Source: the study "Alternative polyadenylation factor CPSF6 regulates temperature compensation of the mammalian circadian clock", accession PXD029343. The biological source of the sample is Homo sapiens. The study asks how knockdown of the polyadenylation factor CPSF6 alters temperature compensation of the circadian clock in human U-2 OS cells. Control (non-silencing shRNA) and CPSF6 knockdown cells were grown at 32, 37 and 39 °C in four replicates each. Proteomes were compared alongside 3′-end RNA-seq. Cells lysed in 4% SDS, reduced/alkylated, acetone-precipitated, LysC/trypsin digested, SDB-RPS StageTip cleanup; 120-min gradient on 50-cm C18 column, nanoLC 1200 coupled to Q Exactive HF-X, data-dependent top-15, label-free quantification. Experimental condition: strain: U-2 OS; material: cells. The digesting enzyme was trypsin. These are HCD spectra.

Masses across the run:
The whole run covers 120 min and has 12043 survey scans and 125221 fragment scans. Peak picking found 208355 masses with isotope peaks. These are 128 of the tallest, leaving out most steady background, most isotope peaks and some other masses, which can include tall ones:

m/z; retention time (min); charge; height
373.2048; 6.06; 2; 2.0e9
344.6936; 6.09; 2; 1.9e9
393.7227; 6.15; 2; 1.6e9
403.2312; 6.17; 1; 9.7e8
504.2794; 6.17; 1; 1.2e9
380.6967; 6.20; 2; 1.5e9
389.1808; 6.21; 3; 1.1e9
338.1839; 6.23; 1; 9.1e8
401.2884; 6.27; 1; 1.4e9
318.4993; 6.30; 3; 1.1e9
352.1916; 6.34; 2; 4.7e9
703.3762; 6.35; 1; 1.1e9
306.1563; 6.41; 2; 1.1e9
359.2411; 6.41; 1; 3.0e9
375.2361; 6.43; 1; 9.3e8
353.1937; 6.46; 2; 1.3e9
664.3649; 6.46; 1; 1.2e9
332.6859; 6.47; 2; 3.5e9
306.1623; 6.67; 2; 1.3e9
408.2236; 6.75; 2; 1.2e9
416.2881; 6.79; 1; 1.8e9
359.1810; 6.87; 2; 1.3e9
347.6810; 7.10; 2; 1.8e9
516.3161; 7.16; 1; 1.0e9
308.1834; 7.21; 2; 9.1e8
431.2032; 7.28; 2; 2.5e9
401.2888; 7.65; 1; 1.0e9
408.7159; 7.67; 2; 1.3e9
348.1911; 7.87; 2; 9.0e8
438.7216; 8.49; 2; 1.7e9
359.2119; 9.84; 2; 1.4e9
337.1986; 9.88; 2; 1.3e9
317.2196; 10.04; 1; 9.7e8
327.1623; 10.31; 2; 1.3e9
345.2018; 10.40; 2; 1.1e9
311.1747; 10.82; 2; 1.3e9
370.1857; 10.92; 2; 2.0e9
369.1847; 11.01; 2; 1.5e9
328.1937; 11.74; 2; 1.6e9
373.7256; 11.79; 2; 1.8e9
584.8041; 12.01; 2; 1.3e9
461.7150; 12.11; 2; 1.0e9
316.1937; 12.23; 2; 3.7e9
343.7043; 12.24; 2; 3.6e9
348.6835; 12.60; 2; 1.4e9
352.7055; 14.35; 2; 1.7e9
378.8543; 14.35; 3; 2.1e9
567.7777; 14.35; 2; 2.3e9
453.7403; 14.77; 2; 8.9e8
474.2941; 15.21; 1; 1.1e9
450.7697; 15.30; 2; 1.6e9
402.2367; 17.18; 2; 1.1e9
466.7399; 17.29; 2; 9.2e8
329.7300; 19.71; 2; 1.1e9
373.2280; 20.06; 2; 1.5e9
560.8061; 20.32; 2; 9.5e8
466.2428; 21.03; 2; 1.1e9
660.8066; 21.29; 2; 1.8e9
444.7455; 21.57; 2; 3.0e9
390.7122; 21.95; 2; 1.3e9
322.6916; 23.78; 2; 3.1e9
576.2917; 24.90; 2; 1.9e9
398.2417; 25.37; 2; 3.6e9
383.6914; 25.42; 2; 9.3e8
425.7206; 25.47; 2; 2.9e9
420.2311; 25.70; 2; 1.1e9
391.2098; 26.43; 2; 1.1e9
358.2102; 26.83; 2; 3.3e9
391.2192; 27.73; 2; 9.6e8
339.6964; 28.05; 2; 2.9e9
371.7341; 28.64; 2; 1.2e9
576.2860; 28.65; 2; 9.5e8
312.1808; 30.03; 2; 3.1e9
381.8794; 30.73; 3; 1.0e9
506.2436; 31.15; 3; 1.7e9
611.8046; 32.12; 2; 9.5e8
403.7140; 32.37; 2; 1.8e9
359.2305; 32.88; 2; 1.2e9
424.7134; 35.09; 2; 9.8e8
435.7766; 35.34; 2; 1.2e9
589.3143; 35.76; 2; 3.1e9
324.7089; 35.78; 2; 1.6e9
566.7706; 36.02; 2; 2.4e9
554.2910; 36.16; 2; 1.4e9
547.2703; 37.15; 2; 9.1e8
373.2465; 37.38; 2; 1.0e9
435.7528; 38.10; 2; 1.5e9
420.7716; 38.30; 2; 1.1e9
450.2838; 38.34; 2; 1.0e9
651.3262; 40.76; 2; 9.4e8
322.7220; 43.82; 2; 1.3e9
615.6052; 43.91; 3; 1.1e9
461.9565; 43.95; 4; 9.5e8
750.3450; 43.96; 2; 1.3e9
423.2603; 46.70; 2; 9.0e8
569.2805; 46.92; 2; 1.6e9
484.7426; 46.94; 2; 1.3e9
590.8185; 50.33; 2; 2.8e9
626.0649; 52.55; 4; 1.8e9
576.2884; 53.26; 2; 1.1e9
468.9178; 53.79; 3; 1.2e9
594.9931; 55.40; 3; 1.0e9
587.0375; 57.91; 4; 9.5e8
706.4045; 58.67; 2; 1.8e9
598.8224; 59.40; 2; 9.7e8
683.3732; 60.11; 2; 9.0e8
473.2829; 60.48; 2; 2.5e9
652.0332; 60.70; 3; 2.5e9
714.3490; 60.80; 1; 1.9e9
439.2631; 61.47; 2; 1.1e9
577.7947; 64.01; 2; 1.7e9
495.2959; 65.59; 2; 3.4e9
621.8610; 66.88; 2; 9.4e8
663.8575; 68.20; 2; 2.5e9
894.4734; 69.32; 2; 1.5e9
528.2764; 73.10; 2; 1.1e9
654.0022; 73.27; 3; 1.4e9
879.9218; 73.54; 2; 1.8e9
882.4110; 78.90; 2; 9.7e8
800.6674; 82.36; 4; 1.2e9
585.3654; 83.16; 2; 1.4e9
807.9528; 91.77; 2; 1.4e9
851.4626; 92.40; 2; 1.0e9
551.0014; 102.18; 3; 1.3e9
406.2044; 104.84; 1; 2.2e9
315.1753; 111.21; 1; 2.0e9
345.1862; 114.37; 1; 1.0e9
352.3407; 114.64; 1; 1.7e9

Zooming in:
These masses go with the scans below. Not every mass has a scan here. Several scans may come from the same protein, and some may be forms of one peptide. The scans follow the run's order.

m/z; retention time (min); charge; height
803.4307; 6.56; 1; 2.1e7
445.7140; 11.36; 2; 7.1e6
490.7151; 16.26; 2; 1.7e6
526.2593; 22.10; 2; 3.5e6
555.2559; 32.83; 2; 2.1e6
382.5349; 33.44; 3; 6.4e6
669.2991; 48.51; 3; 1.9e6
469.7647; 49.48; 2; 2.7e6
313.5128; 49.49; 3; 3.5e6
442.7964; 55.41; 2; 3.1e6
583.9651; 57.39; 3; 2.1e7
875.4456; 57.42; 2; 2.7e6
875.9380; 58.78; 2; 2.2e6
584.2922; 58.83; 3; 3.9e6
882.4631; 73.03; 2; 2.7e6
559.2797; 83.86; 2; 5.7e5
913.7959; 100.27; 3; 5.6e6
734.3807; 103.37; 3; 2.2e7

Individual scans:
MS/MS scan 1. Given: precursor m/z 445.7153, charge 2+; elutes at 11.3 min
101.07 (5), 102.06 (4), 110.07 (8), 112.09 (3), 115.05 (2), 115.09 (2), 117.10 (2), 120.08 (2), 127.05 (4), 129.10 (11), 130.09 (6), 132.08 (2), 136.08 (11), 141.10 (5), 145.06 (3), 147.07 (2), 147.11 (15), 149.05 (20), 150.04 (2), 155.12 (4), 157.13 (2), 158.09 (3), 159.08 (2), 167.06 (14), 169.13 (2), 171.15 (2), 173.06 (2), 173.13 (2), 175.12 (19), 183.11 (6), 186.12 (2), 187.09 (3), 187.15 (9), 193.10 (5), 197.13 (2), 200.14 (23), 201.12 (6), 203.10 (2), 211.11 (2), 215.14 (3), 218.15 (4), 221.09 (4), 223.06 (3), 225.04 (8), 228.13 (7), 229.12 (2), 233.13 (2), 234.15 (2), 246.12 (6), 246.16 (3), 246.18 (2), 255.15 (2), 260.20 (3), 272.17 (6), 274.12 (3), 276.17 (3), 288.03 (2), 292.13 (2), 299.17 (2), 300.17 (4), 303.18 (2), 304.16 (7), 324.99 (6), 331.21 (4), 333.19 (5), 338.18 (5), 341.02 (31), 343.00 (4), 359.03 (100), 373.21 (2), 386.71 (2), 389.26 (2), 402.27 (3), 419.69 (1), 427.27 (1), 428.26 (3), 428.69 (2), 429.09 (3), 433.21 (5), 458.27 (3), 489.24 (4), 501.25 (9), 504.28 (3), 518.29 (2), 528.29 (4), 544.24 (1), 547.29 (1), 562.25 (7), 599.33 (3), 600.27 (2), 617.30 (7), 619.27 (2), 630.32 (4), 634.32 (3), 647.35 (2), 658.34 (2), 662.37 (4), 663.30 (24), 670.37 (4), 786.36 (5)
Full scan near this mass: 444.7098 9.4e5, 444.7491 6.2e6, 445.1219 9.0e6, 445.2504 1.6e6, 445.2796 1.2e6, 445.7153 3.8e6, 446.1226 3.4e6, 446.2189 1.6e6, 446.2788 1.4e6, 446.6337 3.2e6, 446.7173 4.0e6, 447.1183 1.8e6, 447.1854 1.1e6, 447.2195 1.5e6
Putative IDs:
1. NLTEEER	0.99
From: Microfibrillar-associated protein 1 (MFAP1, P55081)
Fragment ions: y1 (175.12); y2 (304.16); y3 (433.21); y4 (562.25); y5 (663.30); b2 (228.13); y1-NH3 (158.09); y4-H2O (544.24); b2-NH3 (211.11); a2 (200.14); immonium E (102.06); immonium R-NH3 (112.09)

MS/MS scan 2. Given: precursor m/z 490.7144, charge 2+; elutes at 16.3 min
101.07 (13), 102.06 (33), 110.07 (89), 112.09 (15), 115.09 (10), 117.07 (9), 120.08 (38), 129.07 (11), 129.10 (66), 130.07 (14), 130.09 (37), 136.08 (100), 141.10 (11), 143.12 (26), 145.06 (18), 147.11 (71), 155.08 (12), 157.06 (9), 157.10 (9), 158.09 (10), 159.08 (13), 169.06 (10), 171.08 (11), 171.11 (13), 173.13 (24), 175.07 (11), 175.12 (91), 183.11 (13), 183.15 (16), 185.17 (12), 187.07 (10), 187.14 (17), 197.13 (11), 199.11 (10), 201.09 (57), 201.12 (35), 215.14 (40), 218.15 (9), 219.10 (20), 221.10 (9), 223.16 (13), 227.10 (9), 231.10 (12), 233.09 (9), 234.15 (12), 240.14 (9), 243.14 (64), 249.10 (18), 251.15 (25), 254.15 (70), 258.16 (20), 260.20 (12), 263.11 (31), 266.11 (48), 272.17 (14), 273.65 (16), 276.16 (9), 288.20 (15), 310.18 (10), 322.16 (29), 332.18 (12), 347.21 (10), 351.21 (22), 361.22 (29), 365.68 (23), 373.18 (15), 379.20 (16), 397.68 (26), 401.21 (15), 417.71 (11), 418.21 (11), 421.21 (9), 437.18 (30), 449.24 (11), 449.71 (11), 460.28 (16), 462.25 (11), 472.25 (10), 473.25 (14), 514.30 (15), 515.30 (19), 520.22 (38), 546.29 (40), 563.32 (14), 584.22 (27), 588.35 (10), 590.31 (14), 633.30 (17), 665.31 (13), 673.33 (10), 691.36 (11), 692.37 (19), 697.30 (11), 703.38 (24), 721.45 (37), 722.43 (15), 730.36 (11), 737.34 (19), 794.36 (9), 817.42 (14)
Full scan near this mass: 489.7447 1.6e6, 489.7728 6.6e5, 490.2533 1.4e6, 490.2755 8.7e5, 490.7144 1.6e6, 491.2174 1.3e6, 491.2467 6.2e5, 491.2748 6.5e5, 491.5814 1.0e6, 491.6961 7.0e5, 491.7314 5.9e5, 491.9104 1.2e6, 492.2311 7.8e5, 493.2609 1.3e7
Putative IDs:
1. EGPLM[+15.9949]DM[+15.9949]R	0.99
From: WD repeat-containing protein 55 (WDR55, Q9H6Y2)
Fragment ions: y1 (175.12); y2 (322.16); y3 (437.18); y4 (584.22); y5 (697.30); y6 (794.36); y6²⁺ (397.68); b2 (187.07); y1-NH3 (158.09); y2-CH4SO (258.16); y3-CH4SO (373.18); y4-CH4SO (520.22); y5-CH4SO (633.30); y6-CH4SO (730.36); y6-CH4SO²⁺ (365.68); b2-H2O (169.06); b3-H2O (266.11); b4-H2O (379.20); a1 (102.06); a2 (159.08); immonium R-NH3 (112.09)

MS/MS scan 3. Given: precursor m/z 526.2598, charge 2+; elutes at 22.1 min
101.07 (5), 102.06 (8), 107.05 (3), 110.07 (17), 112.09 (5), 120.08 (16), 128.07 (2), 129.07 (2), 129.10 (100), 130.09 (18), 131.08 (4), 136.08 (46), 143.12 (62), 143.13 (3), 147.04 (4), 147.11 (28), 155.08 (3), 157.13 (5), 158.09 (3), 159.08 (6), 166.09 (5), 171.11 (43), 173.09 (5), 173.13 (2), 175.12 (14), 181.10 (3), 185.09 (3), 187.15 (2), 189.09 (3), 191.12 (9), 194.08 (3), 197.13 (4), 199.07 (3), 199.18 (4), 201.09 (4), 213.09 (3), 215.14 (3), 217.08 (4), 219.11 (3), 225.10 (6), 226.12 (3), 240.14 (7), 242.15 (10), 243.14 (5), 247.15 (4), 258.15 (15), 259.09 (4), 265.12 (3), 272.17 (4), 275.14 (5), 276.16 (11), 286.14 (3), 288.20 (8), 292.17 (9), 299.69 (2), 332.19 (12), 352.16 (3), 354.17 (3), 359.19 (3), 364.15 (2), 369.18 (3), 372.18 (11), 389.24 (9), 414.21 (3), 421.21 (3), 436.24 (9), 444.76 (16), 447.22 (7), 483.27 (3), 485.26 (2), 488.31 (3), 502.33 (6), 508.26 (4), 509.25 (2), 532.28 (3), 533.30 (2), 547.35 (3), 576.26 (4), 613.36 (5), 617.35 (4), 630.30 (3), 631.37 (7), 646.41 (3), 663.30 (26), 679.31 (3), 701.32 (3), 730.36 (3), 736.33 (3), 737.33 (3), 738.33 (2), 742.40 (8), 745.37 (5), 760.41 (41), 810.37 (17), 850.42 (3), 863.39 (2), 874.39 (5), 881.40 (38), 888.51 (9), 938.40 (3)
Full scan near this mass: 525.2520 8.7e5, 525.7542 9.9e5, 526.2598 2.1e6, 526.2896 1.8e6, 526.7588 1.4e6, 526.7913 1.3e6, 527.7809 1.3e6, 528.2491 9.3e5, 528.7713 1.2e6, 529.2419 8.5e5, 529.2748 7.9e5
Putative IDs:
1. AVAFSEDGQK	0.99
From: WD repeat-containing protein 55 (WDR55, Q9H6Y2)
Fragment ions: y1 (147.11); y3 (332.19); y4 (447.22); y5 (576.26); y6 (663.30); y7 (810.37); y8 (881.40); b2 (171.11); b3 (242.15); y1-H2O (129.10); y1-NH3 (130.09); y2-NH3 (258.15); y8-H2O (863.39); a2 (143.12); int FSE (364.15); immonium Q (101.07); immonium E (102.06); immonium F (120.08)

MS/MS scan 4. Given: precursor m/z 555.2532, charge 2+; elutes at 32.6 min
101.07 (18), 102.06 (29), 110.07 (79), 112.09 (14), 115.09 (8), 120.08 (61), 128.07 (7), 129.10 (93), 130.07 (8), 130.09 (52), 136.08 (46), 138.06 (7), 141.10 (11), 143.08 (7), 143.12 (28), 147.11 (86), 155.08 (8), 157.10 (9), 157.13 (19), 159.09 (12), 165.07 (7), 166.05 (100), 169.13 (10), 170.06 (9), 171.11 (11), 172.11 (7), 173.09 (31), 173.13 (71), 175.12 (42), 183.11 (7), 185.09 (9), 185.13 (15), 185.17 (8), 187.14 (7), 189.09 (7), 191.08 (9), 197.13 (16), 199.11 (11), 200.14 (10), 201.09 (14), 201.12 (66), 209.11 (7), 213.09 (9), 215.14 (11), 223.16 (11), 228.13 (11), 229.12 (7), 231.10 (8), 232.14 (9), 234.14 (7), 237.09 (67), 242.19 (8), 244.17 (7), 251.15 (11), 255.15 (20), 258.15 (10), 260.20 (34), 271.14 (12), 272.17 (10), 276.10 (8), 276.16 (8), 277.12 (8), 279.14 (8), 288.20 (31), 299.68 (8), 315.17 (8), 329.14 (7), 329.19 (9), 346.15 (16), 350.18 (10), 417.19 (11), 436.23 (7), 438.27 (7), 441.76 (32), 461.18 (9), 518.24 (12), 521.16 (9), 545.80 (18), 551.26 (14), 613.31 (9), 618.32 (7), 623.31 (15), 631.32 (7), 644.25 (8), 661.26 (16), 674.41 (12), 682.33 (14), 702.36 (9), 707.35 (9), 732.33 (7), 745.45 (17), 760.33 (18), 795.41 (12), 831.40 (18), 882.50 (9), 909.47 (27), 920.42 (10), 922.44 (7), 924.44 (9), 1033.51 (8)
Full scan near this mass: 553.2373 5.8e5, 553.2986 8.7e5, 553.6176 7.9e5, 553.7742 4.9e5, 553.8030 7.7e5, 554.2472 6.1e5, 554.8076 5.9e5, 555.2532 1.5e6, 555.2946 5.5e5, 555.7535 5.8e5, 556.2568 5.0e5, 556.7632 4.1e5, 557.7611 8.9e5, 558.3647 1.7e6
Putative IDs: no confident match

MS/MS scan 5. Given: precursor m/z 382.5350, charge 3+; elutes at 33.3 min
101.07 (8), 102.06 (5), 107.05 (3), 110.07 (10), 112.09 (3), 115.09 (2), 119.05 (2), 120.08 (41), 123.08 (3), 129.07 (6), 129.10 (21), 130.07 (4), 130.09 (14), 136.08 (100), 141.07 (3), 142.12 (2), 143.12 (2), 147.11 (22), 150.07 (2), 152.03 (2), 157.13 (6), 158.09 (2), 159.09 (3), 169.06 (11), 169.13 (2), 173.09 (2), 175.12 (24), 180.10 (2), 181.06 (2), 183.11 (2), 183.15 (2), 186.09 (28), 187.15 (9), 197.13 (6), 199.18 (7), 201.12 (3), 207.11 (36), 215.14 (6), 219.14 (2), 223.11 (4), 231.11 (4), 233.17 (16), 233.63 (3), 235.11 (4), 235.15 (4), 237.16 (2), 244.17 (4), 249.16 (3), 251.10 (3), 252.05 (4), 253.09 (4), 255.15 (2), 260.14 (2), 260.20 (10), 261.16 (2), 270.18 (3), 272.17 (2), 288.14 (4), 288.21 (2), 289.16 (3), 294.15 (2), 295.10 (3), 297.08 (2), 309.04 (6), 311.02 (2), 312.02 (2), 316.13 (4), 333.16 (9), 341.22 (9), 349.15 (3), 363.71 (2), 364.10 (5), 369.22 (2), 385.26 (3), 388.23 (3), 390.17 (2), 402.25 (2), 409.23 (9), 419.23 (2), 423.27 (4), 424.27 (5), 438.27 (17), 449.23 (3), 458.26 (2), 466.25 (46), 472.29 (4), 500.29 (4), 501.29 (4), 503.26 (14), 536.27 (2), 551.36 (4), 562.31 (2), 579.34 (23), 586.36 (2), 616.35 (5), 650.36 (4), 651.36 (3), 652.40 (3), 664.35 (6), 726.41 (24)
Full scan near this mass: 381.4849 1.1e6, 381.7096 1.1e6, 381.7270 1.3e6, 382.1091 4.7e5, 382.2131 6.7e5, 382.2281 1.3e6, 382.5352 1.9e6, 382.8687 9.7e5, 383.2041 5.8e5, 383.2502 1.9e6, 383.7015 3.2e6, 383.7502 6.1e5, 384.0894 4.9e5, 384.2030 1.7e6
Putative IDs:
1. AYGQFIGPHR	0.99
From: Thioredoxin reductase 1, cytoplasmic (TXNRD1, Q16881)
Fragment ions: y1 (175.12); y3 (409.23); y4 (466.25); y4²⁺ (233.63); y5 (579.34); y6 (726.41); y6²⁺ (363.71); b2 (235.11); y1-NH3 (158.09); y4-NH3 (449.23); y5-NH3 (562.31); y7-NH3²⁺ (419.23); a2 (207.11); int GQ (186.09); int FI-CO (233.17); int FI (261.16); int GQF (333.16); int YGQ (349.15); immonium Q (101.07); immonium H (110.07); immonium R-NH3 (112.09); immonium F (120.08); immonium Y (136.08)

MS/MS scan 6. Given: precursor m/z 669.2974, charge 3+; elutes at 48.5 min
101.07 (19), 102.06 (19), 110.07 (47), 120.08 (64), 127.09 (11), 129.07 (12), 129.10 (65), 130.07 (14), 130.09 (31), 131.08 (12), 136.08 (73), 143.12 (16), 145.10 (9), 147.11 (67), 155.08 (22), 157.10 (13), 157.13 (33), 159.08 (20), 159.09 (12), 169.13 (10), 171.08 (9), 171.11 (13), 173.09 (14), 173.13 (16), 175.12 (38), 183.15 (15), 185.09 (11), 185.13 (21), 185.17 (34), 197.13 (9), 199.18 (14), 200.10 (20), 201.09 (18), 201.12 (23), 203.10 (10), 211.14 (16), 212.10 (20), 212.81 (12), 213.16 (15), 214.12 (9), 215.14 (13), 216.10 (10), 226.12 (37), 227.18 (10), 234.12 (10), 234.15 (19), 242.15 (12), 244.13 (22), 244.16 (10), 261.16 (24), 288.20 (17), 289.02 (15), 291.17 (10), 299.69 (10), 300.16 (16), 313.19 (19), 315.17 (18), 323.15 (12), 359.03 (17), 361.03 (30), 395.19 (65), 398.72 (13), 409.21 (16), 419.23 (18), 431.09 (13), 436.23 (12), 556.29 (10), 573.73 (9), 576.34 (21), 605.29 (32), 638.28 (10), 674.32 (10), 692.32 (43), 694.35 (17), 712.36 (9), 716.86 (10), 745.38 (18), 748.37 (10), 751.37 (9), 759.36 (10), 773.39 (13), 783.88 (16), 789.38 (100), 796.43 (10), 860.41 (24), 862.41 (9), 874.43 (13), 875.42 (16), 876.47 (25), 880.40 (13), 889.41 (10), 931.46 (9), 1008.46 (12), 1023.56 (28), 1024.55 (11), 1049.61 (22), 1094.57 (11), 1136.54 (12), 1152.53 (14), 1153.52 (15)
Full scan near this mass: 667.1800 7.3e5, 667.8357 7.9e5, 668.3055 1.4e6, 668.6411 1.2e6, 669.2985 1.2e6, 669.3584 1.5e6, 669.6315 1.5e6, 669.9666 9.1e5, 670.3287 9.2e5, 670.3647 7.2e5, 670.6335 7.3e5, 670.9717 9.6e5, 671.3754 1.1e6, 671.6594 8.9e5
Putative IDs: unidentified

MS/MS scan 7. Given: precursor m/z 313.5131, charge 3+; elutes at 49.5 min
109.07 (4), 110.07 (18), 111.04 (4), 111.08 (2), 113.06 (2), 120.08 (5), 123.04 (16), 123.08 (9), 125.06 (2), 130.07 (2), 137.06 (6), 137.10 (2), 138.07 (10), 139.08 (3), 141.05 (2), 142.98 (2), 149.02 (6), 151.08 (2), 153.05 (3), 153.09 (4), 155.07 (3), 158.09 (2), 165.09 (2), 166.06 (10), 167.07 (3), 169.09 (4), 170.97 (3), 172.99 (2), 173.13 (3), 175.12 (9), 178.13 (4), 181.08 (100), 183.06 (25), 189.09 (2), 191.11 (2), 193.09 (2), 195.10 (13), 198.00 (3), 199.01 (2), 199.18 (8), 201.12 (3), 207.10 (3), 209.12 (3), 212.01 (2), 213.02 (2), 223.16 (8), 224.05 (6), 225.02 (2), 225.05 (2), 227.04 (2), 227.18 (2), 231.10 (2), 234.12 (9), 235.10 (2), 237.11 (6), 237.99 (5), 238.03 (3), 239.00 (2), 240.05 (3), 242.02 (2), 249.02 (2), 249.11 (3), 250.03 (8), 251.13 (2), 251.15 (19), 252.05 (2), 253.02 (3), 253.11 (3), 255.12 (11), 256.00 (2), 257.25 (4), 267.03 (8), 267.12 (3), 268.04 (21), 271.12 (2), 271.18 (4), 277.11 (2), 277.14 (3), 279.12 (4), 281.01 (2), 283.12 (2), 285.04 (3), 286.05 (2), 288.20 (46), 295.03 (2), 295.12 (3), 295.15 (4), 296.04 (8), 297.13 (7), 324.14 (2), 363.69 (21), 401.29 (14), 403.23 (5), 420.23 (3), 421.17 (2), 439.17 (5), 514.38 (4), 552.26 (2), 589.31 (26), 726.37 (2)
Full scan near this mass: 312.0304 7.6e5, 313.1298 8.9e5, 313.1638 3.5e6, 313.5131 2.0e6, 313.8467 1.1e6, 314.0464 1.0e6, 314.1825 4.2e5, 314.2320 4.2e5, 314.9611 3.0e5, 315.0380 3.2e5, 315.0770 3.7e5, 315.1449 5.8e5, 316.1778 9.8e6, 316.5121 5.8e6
Putative IDs:
1. VLHWDLR	0.99
From: Matrix remodeling-associated protein 8 (MXRA8, Q9BRK3)
Fragment ions: y1 (175.12); y2 (288.20); y3 (403.23); y4 (589.31); y5 (726.37); y5²⁺ (363.69); y6²⁺ (420.23); y1-NH3 (158.09); y2-NH3 (271.18); int HWD (439.17); int LHWD (552.26); immonium H (110.07)

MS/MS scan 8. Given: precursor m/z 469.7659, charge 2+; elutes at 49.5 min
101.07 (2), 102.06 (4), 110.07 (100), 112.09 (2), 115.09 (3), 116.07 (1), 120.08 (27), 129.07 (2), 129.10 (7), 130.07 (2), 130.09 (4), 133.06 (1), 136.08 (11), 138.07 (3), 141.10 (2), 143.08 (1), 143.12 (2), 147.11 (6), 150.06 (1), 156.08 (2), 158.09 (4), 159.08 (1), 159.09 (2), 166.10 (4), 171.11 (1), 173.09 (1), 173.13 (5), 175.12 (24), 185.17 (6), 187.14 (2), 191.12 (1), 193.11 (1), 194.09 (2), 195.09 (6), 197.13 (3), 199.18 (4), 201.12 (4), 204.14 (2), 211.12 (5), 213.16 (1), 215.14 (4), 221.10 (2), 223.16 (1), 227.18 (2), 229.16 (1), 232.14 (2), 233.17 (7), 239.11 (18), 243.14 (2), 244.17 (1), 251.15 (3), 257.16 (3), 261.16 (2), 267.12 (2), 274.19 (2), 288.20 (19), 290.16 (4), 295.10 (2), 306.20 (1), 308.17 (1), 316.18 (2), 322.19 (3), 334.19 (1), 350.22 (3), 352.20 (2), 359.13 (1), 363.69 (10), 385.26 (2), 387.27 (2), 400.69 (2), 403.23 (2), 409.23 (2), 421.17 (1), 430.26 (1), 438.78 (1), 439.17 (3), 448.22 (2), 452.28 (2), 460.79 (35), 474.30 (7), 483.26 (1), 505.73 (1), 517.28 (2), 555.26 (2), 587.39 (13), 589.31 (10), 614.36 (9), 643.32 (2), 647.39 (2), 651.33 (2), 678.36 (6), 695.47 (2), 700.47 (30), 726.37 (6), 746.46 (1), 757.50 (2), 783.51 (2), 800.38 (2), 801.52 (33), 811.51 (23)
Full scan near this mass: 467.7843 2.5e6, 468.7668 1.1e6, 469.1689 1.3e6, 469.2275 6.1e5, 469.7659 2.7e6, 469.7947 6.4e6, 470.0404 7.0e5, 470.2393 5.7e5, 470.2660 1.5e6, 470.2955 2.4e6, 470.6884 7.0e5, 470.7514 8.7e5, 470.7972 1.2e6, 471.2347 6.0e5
Same neutral mass as scan 7, at another charge and at about the same time. Recurring here: that scan's y1, y2, y3, y4, y5 and y5²⁺.
Putative IDs:
1. VLHWDLR	0.99
From: Matrix remodeling-associated protein 8 (MXRA8, Q9BRK3)
Fragment ions: y1 (175.12); y2 (288.20); y3 (403.23); y4 (589.31); y5 (726.37); y5²⁺ (363.69); b2 (213.16); b3 (350.22); b5 (651.33); y1-NH3 (158.09); a2 (185.17); int HWD (439.17); immonium H (110.07); immonium R-NH3 (112.09); immonium W (159.09)

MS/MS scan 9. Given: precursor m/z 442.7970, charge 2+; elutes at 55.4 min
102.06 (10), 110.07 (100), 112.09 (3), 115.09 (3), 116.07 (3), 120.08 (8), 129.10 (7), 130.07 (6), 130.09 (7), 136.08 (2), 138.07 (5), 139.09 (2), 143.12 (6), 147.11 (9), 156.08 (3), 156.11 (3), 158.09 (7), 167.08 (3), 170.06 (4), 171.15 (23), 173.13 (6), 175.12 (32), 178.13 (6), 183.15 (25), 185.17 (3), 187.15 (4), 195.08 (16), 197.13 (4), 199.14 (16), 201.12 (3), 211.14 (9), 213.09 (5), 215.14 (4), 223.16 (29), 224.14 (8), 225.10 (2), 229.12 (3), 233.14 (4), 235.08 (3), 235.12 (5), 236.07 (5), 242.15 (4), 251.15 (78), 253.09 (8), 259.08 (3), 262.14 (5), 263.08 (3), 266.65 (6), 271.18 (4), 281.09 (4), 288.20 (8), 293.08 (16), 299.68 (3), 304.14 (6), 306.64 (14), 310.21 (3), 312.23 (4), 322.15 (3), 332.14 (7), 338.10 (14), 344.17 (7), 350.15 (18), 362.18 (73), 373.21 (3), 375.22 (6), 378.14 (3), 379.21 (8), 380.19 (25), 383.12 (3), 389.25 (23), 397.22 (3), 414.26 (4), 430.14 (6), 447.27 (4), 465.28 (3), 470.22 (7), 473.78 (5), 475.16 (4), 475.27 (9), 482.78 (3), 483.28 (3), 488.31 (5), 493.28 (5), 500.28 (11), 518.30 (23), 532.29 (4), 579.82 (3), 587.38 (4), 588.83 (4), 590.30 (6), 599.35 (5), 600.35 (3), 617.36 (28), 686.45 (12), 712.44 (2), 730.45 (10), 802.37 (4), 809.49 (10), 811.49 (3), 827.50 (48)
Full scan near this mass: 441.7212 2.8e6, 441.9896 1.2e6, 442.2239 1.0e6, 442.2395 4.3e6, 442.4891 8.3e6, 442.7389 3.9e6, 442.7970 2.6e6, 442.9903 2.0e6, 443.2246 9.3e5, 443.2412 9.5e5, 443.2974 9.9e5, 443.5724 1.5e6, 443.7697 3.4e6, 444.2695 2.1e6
Putative IDs:
1. VVVVILDK	0.90
From: Mitotic spindle assembly checkpoint protein MAD2B (MAD2L2, Q9UI95)
Fragment ions: y1 (147.11); y2 (262.14); y3 (375.22); y4 (488.31); y5 (587.38); y6 (686.45); b2 (199.14); y1-H2O (129.10); y1-NH3 (130.09); a2 (171.15)

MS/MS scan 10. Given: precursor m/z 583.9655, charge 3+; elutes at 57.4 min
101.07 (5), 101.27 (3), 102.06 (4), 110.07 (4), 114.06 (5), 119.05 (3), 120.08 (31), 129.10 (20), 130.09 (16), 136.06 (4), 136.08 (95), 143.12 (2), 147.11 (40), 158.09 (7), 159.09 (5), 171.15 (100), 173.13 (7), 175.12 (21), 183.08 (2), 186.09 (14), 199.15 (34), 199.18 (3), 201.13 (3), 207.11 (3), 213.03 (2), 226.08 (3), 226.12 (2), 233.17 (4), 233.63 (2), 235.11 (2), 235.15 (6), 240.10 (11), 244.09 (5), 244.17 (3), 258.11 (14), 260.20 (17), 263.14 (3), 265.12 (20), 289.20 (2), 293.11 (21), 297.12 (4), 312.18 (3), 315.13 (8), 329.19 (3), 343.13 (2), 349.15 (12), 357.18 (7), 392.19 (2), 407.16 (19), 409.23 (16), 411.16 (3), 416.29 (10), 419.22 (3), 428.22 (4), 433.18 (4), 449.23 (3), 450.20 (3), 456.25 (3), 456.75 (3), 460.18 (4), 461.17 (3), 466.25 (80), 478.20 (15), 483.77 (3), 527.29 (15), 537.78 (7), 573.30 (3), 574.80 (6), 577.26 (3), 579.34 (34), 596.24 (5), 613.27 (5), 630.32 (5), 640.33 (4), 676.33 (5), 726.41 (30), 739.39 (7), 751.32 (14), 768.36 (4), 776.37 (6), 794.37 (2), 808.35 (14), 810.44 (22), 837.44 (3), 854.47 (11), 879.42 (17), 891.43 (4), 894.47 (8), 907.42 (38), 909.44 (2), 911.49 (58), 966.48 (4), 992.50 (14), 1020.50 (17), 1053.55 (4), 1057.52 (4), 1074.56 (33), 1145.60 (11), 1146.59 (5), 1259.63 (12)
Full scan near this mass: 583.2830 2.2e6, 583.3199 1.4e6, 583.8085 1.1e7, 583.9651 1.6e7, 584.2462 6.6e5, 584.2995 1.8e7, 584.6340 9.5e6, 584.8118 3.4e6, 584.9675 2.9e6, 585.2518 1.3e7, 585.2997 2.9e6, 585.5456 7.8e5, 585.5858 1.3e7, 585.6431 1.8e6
Compared with scan 5, this peptide measures about 604.29 Da heavier. Shared peaks include scan 5's y1, y3, y4, y4²⁺, y5 and y6.
Putative IDs:
1. VVYENAYGQFIGPHR	0.99
From: Thioredoxin reductase 1, cytoplasmic (TXNRD1, Q16881)
Fragment ions: y1 (175.12); y2 (312.18); y3 (409.23); y4 (466.25); y4²⁺ (233.63); y5 (579.34); y6 (726.41); y7 (854.47); y8 (911.49); y8²⁺ (456.25); y9 (1074.56); y9²⁺ (537.78); y10 (1145.60); y10²⁺ (573.30); y11 (1259.63); y11²⁺ (630.32); y13²⁺ (776.37); b2 (199.15); b6 (676.33); y1-NH3 (158.09); y4-NH3 (449.23); y7-NH3 (837.44); y7-NH3²⁺ (419.22); y8-NH3 (894.47); y9-NH3 (1057.52); a2 (171.15); int NA (186.09); int AY-CO (207.11); int EN-H2O (226.08); int AY (235.11); int VY-CO (235.15); int EN (244.09); int VY (263.14); int YE-CO (265.12); int YE (293.11); int ENA-H2O (297.12); int ENA (315.13); int NAY (349.15); int YEN (407.16); int YENA (478.20); immonium Q (101.07); immonium E (102.06); immonium H (110.07); immonium F (120.08); immonium Y (136.08)

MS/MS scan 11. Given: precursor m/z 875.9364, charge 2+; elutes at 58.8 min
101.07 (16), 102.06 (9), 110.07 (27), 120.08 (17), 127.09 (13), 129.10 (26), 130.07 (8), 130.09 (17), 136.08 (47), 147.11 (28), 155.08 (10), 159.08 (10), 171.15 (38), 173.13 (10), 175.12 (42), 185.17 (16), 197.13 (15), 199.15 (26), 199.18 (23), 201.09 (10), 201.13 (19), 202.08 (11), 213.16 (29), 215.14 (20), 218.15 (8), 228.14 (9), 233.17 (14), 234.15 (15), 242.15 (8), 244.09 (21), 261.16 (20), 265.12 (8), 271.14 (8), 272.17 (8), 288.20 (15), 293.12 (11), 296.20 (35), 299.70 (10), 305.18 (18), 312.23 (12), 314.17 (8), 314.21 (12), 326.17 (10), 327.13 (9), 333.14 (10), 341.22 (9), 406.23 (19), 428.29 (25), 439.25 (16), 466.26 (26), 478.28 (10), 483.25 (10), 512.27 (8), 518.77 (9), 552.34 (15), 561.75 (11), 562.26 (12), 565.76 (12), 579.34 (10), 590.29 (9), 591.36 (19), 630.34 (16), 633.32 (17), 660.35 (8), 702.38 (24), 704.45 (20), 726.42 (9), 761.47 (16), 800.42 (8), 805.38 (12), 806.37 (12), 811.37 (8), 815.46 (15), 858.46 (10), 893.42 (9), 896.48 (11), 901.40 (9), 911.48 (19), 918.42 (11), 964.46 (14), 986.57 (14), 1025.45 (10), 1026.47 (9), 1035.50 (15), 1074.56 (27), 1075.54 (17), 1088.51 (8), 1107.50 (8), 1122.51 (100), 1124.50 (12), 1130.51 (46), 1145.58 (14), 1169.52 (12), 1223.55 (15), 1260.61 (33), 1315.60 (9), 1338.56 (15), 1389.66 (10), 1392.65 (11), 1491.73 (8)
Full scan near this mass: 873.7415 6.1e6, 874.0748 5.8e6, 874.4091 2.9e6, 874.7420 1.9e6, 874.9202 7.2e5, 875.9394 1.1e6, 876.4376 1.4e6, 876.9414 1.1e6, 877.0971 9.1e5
Relative to scan 10, the neutral mass is about 0.98 Da heavier. The peaks in common include scan 10's b2, y1, y4, y5, y6, y8, y9 and y10. Moved by the same mass: scan 10's y11 to 1260.61.
Putative IDs:
1. VVYEN[+0.9840]AYGQFIGPHR	0.99
From: Thioredoxin reductase 1, cytoplasmic (TXNRD1, Q16881)
Fragment ions: y1 (175.12); y4 (466.26); y5 (579.34); y6 (726.42); y8 (911.48); y9 (1074.56); y10 (1145.58); y11 (1260.61); y12 (1389.66); b2 (199.15); b9 (1025.45); a2 (171.15); immonium Q (101.07); immonium E (102.06); immonium H (110.07); immonium F (120.08); immonium Y (136.08)

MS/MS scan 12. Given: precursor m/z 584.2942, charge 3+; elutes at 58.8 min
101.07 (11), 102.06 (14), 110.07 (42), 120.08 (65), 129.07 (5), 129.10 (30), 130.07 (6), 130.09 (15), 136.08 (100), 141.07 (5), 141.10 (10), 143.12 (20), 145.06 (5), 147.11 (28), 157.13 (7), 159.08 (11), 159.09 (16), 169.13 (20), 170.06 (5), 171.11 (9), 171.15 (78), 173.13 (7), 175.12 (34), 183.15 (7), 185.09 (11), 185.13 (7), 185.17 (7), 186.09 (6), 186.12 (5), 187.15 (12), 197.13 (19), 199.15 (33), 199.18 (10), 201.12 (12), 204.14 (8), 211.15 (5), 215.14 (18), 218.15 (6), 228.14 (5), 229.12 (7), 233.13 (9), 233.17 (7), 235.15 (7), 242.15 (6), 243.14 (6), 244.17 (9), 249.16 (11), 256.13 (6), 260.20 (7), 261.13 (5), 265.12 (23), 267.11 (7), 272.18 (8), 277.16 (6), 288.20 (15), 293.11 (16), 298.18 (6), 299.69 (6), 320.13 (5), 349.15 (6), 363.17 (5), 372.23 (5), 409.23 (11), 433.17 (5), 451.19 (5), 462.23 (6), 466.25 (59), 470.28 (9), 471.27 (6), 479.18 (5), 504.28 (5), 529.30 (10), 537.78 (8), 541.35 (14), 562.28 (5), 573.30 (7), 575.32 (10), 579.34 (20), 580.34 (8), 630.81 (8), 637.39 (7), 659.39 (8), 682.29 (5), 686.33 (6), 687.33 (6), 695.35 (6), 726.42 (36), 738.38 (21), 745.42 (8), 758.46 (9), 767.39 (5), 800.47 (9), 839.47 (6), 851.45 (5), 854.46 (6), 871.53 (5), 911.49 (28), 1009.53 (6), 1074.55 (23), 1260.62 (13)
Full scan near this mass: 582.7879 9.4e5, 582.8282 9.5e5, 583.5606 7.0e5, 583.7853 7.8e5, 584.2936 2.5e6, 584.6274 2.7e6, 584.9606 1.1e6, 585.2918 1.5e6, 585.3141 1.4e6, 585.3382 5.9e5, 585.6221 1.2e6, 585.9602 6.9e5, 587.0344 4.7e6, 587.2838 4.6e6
The same neutral mass as scan 11, in a different charge state and at about the same time. Recurring here: scan 11's b2, y1, y4, y5, y8, y9 and y11.
Putative IDs:
1. VVYEN[+0.9840]AYGQFIGPHR	0.99
From: Thioredoxin reductase 1, cytoplasmic (TXNRD1, Q16881)
Fragment ions: y1 (175.12); y3 (409.23); y4 (466.25); y5 (579.34); y7 (854.46); y8 (911.49); y9 (1074.55); y9²⁺ (537.78); y10²⁺ (573.30); y11 (1260.62); y11²⁺ (630.81); b2 (199.15); y12-H2O²⁺ (686.33); a2 (171.15); int IG-CO (143.12); int IG (171.11); int GQ (186.09); int YE-CO (265.12); int YE (293.11); int YGQ (349.15); int YEN[+0.9840]A (479.18); immonium Q (101.07); immonium E (102.06); immonium H (110.07); immonium F (120.08); immonium Y (136.08)

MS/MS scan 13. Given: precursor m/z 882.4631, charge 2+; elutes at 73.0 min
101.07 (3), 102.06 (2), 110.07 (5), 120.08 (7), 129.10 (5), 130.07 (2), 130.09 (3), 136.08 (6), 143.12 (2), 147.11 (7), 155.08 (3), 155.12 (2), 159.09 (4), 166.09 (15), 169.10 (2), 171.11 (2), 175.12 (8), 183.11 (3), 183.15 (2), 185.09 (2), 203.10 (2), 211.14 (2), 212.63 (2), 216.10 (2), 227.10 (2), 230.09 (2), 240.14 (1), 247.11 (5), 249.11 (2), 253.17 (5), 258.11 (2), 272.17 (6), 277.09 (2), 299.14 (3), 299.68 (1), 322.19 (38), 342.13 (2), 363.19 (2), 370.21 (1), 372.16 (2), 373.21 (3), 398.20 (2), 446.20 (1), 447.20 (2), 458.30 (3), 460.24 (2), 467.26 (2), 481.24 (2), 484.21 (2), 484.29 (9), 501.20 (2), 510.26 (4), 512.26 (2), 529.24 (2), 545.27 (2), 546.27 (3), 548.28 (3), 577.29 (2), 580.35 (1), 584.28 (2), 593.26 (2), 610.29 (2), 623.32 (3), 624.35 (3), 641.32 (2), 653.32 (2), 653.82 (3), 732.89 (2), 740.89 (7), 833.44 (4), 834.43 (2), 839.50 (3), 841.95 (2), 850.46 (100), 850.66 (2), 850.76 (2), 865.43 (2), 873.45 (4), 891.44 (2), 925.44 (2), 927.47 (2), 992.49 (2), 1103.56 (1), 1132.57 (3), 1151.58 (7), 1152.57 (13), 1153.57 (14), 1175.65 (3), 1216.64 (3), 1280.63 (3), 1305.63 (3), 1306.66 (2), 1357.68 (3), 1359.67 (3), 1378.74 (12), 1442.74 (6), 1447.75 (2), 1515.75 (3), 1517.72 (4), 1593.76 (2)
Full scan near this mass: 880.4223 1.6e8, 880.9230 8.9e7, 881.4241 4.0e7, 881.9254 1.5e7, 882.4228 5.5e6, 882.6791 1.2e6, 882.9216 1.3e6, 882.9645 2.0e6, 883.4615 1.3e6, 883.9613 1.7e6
Putative IDs:
1. IRVDIIENQVM[+15.9949]DFR	0.90
From: Glutathione S-transferase Mu 3 (GSTM3, P21266)
Fragment ions: y1 (175.12); y2 (322.19); y9²⁺ (584.28); y10 (1280.63); b4 (484.29); b7 (839.50); b12 (1442.74); y9-CH4SO (1103.56); y10-CH4SO (1216.64); b2-NH3 (253.17); b4-NH3 (467.26); b5-NH3 (580.35); b12-CH4SO (1378.74); prec-CH4SO²⁺ (850.46); prec-H2O²⁺ (873.45); immonium Q (101.07); immonium E (102.06); immonium F (120.08)

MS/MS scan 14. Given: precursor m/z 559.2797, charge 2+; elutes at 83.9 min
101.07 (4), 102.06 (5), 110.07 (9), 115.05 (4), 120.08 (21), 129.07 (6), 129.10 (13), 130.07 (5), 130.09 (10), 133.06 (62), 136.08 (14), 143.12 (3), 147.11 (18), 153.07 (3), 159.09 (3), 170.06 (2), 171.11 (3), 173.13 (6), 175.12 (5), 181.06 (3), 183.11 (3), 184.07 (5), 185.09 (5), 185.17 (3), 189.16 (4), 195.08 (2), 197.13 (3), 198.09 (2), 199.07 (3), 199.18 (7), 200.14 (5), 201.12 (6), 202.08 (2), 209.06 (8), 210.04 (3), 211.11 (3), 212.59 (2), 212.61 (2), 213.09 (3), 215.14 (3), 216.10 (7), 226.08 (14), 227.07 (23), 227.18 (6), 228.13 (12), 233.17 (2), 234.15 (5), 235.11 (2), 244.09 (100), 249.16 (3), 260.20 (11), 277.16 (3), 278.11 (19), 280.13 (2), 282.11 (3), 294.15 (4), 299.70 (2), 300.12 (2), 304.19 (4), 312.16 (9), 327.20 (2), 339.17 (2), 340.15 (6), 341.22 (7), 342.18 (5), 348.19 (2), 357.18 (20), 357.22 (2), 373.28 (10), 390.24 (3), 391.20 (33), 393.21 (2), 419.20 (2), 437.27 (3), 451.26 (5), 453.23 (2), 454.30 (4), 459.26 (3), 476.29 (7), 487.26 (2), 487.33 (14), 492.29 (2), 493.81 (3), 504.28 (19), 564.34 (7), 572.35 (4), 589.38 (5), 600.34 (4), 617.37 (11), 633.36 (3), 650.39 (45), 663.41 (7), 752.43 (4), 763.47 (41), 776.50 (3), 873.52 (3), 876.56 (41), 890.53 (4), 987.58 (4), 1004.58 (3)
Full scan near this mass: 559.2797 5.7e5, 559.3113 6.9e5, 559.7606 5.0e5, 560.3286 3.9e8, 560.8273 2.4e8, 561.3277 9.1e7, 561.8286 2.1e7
Putative IDs: no confident match

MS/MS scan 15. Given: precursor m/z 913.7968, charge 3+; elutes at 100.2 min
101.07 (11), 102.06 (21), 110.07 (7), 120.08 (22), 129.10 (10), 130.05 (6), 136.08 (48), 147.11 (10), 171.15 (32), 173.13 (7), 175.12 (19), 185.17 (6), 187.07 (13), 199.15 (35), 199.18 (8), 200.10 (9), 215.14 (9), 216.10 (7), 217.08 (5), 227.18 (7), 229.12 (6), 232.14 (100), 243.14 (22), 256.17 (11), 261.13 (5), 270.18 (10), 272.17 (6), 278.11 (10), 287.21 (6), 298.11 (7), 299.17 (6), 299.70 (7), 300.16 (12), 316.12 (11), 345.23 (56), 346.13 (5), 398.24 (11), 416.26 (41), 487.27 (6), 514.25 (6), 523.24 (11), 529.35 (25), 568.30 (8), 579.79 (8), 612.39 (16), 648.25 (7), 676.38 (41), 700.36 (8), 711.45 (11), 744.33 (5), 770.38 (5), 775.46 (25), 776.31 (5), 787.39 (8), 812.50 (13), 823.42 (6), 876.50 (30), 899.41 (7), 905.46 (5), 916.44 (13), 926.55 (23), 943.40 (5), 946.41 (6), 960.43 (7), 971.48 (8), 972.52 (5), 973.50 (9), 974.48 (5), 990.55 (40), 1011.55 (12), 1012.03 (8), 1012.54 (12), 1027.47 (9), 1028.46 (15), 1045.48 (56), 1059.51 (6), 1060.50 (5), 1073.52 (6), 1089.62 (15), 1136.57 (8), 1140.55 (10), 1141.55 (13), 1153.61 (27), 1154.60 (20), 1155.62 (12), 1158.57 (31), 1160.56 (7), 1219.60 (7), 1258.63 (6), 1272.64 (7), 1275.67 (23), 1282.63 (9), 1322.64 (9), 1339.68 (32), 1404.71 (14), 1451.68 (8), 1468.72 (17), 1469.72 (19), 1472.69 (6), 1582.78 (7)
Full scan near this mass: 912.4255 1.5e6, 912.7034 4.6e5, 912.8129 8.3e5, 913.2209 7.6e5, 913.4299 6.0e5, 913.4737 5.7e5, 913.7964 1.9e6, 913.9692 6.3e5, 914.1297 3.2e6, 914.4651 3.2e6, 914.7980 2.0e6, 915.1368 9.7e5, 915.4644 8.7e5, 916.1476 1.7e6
Putative IDs:
1. VVAQSTNSEEIIEGEYNTVM[+15.9949]LAIGR	0.99
From: Thioredoxin reductase 1, cytoplasmic (TXNRD1, Q16881)
Fragment ions: y1 (175.12); y2 (232.14); y3 (345.23); y4 (416.26); y5 (529.35); y6 (676.38); y7 (775.46); y8 (876.50); y9 (990.55); y10 (1153.61); y12 (1339.68); y13 (1468.72); b2 (199.15); b3 (270.18); b4 (398.24); b7 (700.36); b9 (916.44); b10 (1045.48); b11 (1158.57); y6-CH4SO (612.39); y7-CH4SO (711.45); y8-CH4SO (812.50); y9-NH3²⁺ (487.27); y10-CH4SO (1089.62); y10-NH3 (1136.57); y12-CH4SO (1275.67); y12-NH3 (1322.64); y13-CH4SO (1404.71); y13-NH3 (1451.68); b8-NH3 (770.38); b10-H2O (1027.47); b10-NH3 (1028.46); b11-H2O (1140.55); b11-NH3 (1141.55); a2 (171.15); int EG (187.07); int II-CO (199.18); int AQ (200.10); int EI-CO (215.14); int QS (216.10); int SE (217.08); int II (227.18); int EI (243.14); int M[+15.9949]L (261.13); int YN (278.11); int EGE-H2O (298.11); int VAQ (299.17); int IEG (300.16); int EGE (316.12); int SEE (346.13); immonium Q (101.07); immonium E (102.06); immonium Y (136.08); y13 M+1 (1469.72)

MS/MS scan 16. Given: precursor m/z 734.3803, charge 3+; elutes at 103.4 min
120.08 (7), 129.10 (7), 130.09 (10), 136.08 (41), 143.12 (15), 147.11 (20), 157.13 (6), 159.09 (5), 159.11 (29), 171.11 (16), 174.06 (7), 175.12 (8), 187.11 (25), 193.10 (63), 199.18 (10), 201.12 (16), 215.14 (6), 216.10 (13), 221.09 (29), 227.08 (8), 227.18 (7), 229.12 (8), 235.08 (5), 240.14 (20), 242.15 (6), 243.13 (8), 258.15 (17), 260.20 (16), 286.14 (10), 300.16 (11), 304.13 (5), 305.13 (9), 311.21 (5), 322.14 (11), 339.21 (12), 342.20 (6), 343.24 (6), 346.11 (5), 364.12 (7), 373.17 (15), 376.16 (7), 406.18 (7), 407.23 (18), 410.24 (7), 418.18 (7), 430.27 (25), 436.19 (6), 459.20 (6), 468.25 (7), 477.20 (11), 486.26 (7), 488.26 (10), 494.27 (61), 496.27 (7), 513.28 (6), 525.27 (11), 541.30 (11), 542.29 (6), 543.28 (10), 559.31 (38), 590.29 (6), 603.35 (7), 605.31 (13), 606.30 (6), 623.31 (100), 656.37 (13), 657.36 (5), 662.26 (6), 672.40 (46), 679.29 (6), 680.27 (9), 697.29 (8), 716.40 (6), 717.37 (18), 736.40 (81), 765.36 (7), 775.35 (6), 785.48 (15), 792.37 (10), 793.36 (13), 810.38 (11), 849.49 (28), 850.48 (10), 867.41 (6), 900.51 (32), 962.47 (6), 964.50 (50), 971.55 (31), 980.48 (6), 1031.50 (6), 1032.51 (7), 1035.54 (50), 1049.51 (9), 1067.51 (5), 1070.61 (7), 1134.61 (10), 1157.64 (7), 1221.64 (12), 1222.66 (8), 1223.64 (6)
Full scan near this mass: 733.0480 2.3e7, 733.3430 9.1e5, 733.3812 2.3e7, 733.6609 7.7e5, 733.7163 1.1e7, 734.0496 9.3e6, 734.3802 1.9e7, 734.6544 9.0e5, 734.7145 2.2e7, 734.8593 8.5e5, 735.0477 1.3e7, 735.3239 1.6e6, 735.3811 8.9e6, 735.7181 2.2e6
Putative IDs:
1. GYTNW[+3.9949]AIGLSVADLIESM[+15.9949]LK	0.90
From: L-lactate dehydrogenase B chain (LDHB, P07195)
Fragment ions: y1 (147.11); y2 (260.20); y3 (407.23); y4 (494.27); y5 (623.31); y6 (736.40); y7 (849.49); y8 (964.50); y9 (1035.54); y10 (1134.61); y11 (1221.64); b2 (221.09); b3 (322.14); b4 (436.19); b6 (697.29); b7 (810.38); b8 (867.41); b9 (980.48); b10 (1067.51); y1-H2O (129.10); y1-NH3 (130.09); y3-CH4SO (343.24); y4-CH4SO (430.27); y5-CH4SO (559.31); y5-H2O (605.31); y6-CH4SO (672.40); y7-CH4SO (785.48); y8-CH4SO (900.51); y9-CH4SO (971.55); y10-CH4SO (1070.61); y11-CH4SO (1157.64); b3-H2O (304.13); b4-H2O (418.18); b6-H2O (679.29); b6-NH3 (680.27); b7-H2O (792.37); b7-NH3 (793.36); b9-H2O (962.47); b10-H2O (1049.51); a2 (193.10); int IG-CO (143.12); int SV-CO (159.11); int IG (171.11); int SV (187.11); int LI-CO (199.18); int LS (201.12); int IE-CO (215.14); int TN (216.10); int LI (227.18); int DL (229.12); int SM[+15.9949] (235.08); int GLS-H2O (240.14); int AIG (242.15); int IE (243.13); int GLS (258.15); int VAD (286.14); int ADL (300.16); int NW[+3.9949] (305.13); int DLI (342.20); int ESM[+15.9949]-H2O (346.11); int ESM[+15.9949] (364.12); int SVAD (373.17); int NW[+3.9949]A (376.16); int TNW[+3.9949] (406.18); int IESM[+15.9949] (477.20); immonium Y (136.08); immonium W (159.09)

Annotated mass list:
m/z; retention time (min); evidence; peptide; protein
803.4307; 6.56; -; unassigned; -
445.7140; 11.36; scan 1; NLTEEER; MFAP1
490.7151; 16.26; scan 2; EGPLM[+15.9949]DM[+15.9949]R; WDR55
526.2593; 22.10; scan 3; AVAFSEDGQK; WDR55
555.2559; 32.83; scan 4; unassigned; -
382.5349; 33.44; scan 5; AYGQFIGPHR; TXNRD1
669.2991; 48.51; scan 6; unassigned; -
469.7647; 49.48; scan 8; VLHWDLR; MXRA8
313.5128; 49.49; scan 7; VLHWDLR; MXRA8
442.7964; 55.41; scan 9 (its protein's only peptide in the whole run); VVVVILDK; MAD2L2 (rests on one peptide)
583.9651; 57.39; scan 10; VVYENAYGQFIGPHR; TXNRD1
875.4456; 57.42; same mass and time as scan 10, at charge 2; VVYENAYGQFIGPHR; TXNRD1
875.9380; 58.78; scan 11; VVYEN[+0.9840]AYGQFIGPHR; TXNRD1
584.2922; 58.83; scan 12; VVYEN[+0.9840]AYGQFIGPHR; TXNRD1
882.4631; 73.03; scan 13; IRVDIIENQVM[+15.9949]DFR; GSTM3
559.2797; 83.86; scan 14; unassigned; -
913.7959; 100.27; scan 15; VVAQSTNSEEIIEGEYNTVM[+15.9949]LAIGR; TXNRD1
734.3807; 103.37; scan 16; GYTNW[+3.9949]AIGLSVADLIESM[+15.9949]LK; LDHB

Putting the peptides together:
- Scans 2 and 3: 2 peptides of WD repeat-containing protein 55 (WDR55, Q9H6Y2). These scans cover residues 89-98 and 158-165 of its 383 residues.
- Scans 5, 10, 11, 12 and 15: 3 peptides of Thioredoxin reductase 1, cytoplasmic (TXNRD1, Q16881). These scans cover residues 275-289 and 419-443 of its 649 residues.